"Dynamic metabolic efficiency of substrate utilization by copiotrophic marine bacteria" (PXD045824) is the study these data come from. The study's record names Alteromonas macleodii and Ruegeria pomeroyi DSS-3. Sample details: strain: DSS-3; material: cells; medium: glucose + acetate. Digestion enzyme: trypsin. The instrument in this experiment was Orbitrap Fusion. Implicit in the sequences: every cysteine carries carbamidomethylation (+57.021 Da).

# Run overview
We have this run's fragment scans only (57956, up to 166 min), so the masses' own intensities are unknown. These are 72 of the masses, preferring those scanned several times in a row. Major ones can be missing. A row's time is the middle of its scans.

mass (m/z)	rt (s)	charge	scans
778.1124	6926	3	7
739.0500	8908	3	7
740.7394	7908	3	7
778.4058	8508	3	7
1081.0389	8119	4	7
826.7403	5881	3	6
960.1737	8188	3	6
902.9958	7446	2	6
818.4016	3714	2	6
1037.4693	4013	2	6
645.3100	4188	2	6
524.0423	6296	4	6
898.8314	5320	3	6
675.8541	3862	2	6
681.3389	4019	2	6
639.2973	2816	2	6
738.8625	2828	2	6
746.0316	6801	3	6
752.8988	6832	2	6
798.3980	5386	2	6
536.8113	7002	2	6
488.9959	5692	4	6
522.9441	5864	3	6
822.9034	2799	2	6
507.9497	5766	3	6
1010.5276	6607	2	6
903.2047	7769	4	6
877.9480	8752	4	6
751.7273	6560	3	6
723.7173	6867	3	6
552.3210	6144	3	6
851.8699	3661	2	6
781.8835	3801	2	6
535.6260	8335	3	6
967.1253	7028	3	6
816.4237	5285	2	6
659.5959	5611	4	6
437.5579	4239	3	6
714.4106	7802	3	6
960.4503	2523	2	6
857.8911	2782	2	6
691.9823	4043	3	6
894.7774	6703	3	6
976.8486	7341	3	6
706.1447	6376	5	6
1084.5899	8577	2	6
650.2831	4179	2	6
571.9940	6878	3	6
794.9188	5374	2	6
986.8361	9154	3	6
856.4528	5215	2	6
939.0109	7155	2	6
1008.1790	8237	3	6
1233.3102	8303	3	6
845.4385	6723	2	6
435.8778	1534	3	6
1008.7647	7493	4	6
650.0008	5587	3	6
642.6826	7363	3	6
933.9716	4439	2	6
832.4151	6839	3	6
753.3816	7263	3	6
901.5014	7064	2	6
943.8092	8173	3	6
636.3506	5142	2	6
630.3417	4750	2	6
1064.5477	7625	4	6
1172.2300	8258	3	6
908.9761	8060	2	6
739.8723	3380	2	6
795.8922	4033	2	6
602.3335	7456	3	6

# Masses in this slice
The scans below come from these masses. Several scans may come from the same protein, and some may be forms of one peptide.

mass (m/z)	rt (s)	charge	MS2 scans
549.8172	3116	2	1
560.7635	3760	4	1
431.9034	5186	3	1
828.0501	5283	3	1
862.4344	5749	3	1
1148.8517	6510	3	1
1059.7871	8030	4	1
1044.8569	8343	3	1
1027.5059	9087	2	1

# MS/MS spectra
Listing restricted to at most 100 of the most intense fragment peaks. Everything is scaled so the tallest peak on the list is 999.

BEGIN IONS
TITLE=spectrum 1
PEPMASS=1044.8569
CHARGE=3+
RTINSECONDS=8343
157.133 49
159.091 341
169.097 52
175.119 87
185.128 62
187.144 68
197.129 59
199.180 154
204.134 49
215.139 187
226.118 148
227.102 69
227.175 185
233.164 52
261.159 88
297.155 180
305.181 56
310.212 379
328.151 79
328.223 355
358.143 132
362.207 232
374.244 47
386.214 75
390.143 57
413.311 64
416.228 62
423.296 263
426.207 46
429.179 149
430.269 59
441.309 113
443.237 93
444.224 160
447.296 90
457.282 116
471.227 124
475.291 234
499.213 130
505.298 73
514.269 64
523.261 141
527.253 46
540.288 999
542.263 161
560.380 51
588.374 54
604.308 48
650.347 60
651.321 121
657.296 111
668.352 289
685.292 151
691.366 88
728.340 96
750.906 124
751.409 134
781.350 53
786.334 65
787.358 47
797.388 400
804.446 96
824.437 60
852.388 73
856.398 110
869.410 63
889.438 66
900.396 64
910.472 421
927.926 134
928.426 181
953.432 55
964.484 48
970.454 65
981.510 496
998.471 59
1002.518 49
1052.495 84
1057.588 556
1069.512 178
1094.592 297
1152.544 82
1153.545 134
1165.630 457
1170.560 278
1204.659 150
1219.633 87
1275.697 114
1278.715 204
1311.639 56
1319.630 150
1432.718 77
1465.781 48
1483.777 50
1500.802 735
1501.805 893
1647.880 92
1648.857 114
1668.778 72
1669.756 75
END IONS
Fragment ions:
y1 +R: 175.119
y3 +PN: 386.214
y4 +G: 443.237
y5 +P: 540.288
y6 +Q: 668.352
y7 +E: 797.388
y8 +L: 910.472
y9 +A: 981.510
y10 +L: 1094.592
y11 +A: 1165.630
y12 +L: 1278.715
b2 +AP: 169.097
b4 +ME: 429.179
b5 +I: 542.263
b6 +W: 728.340
b7 +Q: 856.398
b9 +NV: 1069.512
b10 +T: 1170.560
b15: 1668.778
y4-NH3: 426.207
y5-NH3: 523.261
y6-NH3: 651.321
y9-NH3: 964.484
b9-NH3: 1052.495
b10-H2O: 1152.544
a5: 514.269
internal-TPE: 328.151
internal-PME: 358.143
internal-PMEI: 471.227
internal-PETGN: 499.213
internal-PETGNW: 685.292
imm W: 159.091
Best candidate: APMEIWQNVTPETGNWLALALEQPGPNR (very high, 99%)
Protein: FG-GAP repeat domain protein (SPO0859, Q5LV43)
Another precursor seems to contribute: IITLFPQAFPGVLGESLTGK, 2+, precursor 1044.59. Ions: y2 204.134, b2 227.175, y3 305.181, b3 328.223, b4 441.309, y5 505.298, b5 588.374, y7 691.366, y8 804.446, y11 1057.588, y12 1204.659, y13 1275.697, y15 1500.802, y16 1647.880

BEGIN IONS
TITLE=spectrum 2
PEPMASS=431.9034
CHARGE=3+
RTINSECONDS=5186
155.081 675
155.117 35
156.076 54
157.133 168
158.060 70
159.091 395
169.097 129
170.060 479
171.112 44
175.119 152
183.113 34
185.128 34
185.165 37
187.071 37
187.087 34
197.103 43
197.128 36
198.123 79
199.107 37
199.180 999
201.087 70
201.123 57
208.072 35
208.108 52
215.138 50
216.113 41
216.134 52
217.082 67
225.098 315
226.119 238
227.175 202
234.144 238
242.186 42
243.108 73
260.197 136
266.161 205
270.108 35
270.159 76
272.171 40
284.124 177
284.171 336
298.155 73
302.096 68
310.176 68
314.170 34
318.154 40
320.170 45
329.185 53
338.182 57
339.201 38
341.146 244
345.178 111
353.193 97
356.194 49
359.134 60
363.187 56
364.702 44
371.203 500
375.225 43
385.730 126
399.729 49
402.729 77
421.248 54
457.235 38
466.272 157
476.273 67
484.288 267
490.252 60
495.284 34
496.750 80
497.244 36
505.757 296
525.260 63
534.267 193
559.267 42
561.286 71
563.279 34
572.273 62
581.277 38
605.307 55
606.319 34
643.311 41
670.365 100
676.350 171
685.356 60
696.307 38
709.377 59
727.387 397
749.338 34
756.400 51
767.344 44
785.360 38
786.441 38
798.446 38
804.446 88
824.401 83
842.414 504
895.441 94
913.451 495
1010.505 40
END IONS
Fragment ions:
y2 +HK: 284.171
y3 +S: 371.203
y4 +L: 484.288
y5 +W: 670.365
y6 +G: 727.387
y7 +D: 842.414
y8 +A: 913.451
y9 +P: 1010.505
y9^2+: 505.757
y10^2+ +G: 534.267
b2 +LL: 227.175
y2-H2O: 266.161
y3-H2O: 353.193
y4-H2O: 466.272
y6-H2O: 709.377
y7-H2O: 824.401
y8-H2O: 895.441
y9-H2O^2+: 496.750
y9-NH3^2+: 497.244
y10-H2O^2+: 525.260
b7-H2O: 606.319
a2: 199.180
internal-GP: 155.081
internal-PA: 169.097
internal-LG: 171.112
internal-LS-H2O: 183.113
internal-AD: 187.071
internal-SH-CO: 197.103
internal-LS: 201.123
internal-SH: 225.098
internal-GPA: 226.119
internal-PAD: 284.124
internal-LSH-H2O: 320.170
internal-LSH: 338.182
internal-LGPA: 339.201
internal-GPAD: 341.146
internal-DGW: 359.134
imm W: 159.091
Best candidate: LLGPADGWLSHK (high, 95%)
Protein: FG-GAP repeat domain protein (SPO0859, Q5LV43)
Another precursor seems to contribute: WKTDEAAIKAELESK, 4+, precursor 430.48. Ions: y2 234.144, y3 363.187, y4 476.273, y6 676.350, y7 804.446

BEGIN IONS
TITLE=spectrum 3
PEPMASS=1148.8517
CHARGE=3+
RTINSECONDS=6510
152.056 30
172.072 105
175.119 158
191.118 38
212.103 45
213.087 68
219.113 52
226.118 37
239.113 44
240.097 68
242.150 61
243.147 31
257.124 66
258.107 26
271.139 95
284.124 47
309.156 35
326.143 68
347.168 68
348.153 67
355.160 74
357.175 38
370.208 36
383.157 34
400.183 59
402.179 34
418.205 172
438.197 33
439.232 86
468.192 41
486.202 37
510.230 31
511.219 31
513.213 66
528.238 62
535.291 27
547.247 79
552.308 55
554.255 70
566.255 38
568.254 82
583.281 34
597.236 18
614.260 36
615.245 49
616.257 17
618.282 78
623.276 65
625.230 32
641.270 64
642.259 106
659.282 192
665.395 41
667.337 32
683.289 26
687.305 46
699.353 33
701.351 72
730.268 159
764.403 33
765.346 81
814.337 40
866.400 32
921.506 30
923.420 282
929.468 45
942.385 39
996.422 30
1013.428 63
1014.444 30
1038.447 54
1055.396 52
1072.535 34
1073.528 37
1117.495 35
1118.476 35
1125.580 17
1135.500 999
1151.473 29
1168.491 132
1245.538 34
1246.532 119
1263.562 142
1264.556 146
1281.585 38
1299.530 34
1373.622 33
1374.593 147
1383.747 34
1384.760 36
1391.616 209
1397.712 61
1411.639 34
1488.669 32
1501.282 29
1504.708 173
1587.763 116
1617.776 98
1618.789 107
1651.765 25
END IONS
Fragment ions:
y1 +R: 175.119
y3 +GD: 347.168
y4 +A: 418.205
y5 +E: 547.247
y6 +A: 618.282
y7 +F: 765.346
y8 +T: 866.400
y9 +G: 923.420
y10 +D: 1038.447
y11 +P: 1135.500
y11^2+: 568.254
y12 +Q: 1263.562
y13 +Q: 1391.616
y14 +I: 1504.708
y15 +L: 1617.776
b2 +GN: 172.072
b3 +V: 271.139
b4 +E: 400.183
b5 +Q: 528.238
b6 +M: 659.282
b10: 1013.428
y11-H2O: 1117.495
y11-NH3: 1118.476
y12-H2O: 1245.538
y12-NH3: 1246.532
y12-H2O^2+: 623.276
y13-H2O: 1373.622
y13-NH3: 1374.593
y13-H2O^2+: 687.305
b4-NH3: 383.157
b5-H2O: 510.230
b5-NH3: 511.219
b6-H2O: 641.270
b6-NH3: 642.259
a3: 243.147
internal-FA-CO: 191.118
internal-PN: 212.103
internal-PD: 213.087
internal-FA: 219.113
internal-QP: 226.118
internal-EQ-H2O: 240.097
internal-IQ: 242.150
internal-QQ: 257.124
internal-EQ: 258.107
internal-PDA: 284.124
internal-PNN: 326.143
internal-FAE: 348.153
internal-PDAA: 355.160
internal-VEQ: 357.175
internal-IQQ: 370.208
internal-PNNL: 439.232
internal-EQMP: 486.202
internal-PDAAME: 615.245
internal-PNNLLI: 665.395
y12 iso1: 1264.556
y15 iso1: 1618.789
Best candidate: GNVEQMPDAAMEDPNNLLIQQPDGTFAEAGDR as its M+1 isotope (low, 60%); else GNVEQMPDAAMEDPN(+0.98)NLLIQQPDGTFAEAGDR (very low, 20%); else GNVEQMPDAAMEDPNN(+0.98)LLIQQPDGTFAEAGDR (very low, 15%)
The extra dalton could be deamidation or an isotope peak.
Protein: FG-GAP repeat domain protein (SPO0859, Q5LV43)

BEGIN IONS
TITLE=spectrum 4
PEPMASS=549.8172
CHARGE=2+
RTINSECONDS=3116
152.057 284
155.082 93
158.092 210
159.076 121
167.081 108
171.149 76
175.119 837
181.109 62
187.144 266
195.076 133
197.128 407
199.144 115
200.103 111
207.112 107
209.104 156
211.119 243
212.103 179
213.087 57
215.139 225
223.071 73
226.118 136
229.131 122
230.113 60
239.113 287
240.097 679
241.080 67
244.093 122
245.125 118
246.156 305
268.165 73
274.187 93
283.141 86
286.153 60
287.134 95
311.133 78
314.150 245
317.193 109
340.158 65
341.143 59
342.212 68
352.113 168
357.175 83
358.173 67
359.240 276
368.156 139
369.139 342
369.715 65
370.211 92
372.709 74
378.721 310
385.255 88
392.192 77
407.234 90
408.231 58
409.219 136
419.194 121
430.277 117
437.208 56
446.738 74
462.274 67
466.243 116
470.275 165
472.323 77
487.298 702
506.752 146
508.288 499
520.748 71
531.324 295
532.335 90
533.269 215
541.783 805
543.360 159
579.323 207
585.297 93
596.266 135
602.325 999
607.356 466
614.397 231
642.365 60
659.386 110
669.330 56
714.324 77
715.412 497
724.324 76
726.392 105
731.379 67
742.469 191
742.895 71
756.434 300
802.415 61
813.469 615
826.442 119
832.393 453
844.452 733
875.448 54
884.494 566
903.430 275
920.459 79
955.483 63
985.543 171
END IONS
Fragment ions:
y1 +R: 175.119
y2 +A: 246.156
y3 +A: 317.193
y4 +L: 430.277
y5 +T: 531.324
y6 +Q: 659.386
y7 +P: 756.434
y7^2+: 378.721
y8^2+ +G: 407.234
y9 +A: 884.494
y10 +T: 985.543
b2 +IT: 215.139
y1-NH3: 158.092
y2-NH3: 229.131
y7-H2O^2+: 369.715
y7-NH3^2+: 370.211
b2-H2O: 197.128
b3-H2O: 268.165
a2: 187.144
internal-TAG-H2O: 212.103
internal-AGP: 226.118
internal-TAG: 230.113
internal-GPQ: 283.141
Best candidate: ITAGPQTLAAR (very high, 99%)
Protein: Uncharacterized protein (SPO1897, Q5LS72)
Another precursor seems to contribute: YAQRPTDAHVVFSR, 3+, precursor 549.62. Ions: y3 409.219, y4 508.288, y5 607.356, b7 832.393, b8 903.430

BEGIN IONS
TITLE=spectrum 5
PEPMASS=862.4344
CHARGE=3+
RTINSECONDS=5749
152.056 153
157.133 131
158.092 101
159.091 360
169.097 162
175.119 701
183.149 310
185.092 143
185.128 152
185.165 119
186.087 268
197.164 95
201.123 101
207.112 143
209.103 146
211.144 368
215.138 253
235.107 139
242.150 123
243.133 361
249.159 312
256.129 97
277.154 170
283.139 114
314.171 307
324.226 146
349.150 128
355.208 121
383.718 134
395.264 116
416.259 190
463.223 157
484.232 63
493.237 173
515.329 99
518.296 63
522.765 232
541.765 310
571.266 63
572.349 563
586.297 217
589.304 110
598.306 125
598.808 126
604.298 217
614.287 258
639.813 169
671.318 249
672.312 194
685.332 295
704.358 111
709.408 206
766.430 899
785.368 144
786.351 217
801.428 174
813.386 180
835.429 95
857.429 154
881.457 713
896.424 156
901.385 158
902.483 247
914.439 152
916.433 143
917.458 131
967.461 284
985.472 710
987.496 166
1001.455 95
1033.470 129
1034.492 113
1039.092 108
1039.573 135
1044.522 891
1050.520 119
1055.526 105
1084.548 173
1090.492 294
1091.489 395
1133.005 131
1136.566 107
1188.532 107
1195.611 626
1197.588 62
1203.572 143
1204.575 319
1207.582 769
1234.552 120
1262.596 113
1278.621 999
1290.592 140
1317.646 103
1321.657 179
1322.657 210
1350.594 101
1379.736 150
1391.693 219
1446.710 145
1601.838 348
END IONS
Fragment ions: none
Best candidate: unidentified
Part of the spectrum fits: LEAYHAQTAPLIAYYDGHGVLQR, 3+, precursor 862.77. Ions: y1 175.119, b2 243.133, b3 314.171, y3 416.259, y4 515.329, y5 572.349, b6 685.332, y6 709.408, y7 766.430, b7 813.386, y8 881.457, b8 914.439, b9 985.472, y9 1044.522, b11 1195.611, y10 1207.582, y11 1278.621, b13 1379.736, y14 1601.838

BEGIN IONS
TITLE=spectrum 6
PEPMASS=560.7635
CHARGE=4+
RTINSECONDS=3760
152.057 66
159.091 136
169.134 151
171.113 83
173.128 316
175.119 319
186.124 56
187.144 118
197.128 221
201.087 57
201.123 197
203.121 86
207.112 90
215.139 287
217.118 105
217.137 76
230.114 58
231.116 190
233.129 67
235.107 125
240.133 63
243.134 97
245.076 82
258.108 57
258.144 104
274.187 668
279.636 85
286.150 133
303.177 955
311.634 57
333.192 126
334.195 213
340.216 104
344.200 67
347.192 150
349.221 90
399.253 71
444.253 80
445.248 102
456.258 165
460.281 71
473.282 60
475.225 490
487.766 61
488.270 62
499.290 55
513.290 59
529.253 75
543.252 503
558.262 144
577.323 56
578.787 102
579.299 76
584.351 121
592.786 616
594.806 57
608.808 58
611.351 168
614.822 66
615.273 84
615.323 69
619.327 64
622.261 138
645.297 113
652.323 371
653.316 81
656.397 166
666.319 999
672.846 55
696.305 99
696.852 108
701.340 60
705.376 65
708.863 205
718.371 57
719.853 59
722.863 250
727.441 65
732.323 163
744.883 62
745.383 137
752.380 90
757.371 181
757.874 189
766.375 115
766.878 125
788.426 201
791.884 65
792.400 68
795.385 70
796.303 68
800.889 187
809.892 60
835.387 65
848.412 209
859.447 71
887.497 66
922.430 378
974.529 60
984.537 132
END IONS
Fragment ions:
y1 +R: 175.119
y2 +Q: 303.177
y4 +GD: 475.225
y5 +M(+15.99): 622.261
y5^2+: 311.634
b5: 615.273
b9^2+: 543.252
b10^2+ +V: 592.786
b11^2+ +F: 666.319
b12^2+ +L: 722.863
b13^2+ +S: 766.375
b14^2+ +S: 809.892
y2-NH3: 286.150
y5-CH4SO: 558.262
y5-CH4SO^2+: 279.636
y6-CH4SO: 645.297
y7-CH4SO: 732.323
b13-H2O^2+: 757.371
b14-H2O^2+: 800.889
a2: 201.123
b13-H2O^2+ iso1: 757.874
b13^2+ iso1: 766.878
Best candidate: DLDRDGRQEVFLSSM(+15.99)GDQR (very high, 99%)
Protein: FG-GAP repeat domain protein (SPO0859, Q5LV43)
Another precursor seems to contribute: RIADKLGAEAPVIAEK, 3+, precursor 560.99. Ions: y3 347.192, b4 456.258, b5 584.351, y6 656.397, y10 984.537

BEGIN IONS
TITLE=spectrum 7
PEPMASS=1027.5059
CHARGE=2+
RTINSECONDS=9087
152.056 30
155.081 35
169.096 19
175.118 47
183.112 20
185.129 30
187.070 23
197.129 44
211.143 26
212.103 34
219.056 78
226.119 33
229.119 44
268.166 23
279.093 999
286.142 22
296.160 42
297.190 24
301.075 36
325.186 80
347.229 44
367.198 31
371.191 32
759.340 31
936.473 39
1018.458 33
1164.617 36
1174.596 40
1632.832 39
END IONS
Fragment ions: none
Best candidate: not identified

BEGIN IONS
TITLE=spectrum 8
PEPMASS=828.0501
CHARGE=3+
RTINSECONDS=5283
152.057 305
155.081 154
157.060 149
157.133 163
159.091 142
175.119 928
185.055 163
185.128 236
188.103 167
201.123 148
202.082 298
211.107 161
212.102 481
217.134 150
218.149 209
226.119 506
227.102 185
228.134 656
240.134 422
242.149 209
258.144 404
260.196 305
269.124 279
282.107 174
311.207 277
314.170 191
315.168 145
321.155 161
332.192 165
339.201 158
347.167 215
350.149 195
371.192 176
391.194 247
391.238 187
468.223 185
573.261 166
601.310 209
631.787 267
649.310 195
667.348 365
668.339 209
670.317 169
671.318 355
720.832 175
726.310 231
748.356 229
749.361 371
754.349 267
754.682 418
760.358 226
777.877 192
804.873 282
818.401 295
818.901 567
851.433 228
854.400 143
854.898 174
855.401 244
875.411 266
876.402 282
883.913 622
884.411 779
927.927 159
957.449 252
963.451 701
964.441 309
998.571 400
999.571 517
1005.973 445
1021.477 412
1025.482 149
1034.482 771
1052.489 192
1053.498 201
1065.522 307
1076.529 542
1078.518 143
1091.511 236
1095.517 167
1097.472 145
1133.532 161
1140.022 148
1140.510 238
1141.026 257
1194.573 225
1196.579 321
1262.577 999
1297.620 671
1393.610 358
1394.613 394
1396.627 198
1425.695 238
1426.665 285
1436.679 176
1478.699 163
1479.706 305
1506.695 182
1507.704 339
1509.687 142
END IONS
Fragment ions:
y1 +R: 175.119
y3 +GD: 347.167
y5 +PE: 573.261
y11^2+: 667.348
y13^2+ +CD: 804.873
y14^2+ +T: 855.401
y15^2+ +G: 883.913
y16^2+ +F: 957.449
y17^2+ +P: 1005.973
y18^2+ +G: 1034.482
y19^2+ +N: 1091.511
y20^2+ +P: 1140.022
y20^3+: 760.358
b2 +SN: 202.082
y7-NH3: 875.411
y18-H2O^2+: 1025.482
b2-NH3: 185.055
b3-NH3: 282.107
y15^2+ iso1: 884.411
Best candidate: SNPNGPFGTCDTNLLYRPEGDR as its M+2 isotope (very high, 98%)
Protein: FG-GAP repeat domain protein (SPO0859, Q5LV43)

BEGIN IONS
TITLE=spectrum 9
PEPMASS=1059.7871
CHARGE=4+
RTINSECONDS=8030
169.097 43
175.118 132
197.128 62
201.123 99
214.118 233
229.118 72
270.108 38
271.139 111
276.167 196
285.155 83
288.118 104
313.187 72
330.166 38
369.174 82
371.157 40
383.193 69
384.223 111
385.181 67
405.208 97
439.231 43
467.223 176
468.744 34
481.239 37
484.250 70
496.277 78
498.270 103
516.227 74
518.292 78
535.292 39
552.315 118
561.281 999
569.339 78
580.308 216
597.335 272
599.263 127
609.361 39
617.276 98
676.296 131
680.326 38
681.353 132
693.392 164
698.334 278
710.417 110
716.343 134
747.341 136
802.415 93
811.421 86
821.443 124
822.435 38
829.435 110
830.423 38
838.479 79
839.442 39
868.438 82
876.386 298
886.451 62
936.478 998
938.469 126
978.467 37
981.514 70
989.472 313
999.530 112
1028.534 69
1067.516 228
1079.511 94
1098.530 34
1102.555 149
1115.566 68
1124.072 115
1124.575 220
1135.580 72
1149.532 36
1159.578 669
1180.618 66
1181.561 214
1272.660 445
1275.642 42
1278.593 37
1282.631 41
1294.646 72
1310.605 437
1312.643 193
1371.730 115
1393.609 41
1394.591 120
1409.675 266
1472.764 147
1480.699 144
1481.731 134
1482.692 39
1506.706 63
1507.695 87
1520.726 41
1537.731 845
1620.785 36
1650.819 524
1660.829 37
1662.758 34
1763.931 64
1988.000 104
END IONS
Fragment ions: none
Best candidate: no confident match

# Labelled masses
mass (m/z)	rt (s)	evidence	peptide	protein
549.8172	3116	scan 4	ITAGPQTLAAR	Uncharacterized protein (Q5LS72)
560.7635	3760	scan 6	DLDRDGRQEVFLSSM(+15.99)GDQR	FG-GAP repeat domain protein (Q5LV43)
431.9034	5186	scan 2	LLGPADGWLSHK	FG-GAP repeat domain protein (Q5LV43)
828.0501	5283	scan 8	SNPNGPFGTCDTNLLYRPEGDR as its M+2 isotope	FG-GAP repeat domain protein (Q5LV43)
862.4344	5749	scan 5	not assigned	-
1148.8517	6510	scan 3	GNVEQMPDAAMEDPNNLLIQQPDGTFAEAGDR as its M+1 isotope (uncertain)	FG-GAP repeat domain protein (Q5LV43)
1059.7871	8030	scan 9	not assigned	-
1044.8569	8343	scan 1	APMEIWQNVTPETGNWLALALEQPGPNR	FG-GAP repeat domain protein (Q5LV43)
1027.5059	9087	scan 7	not assigned	-

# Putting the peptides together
- Scans 1, 2, 3, 6 and 8: 5 peptides of FG-GAP repeat domain protein (SPO0859, Q5LV43). These scans cover residues 167-188, 243-254, 264-282, 339-370 and 402-429 of its 509 residues.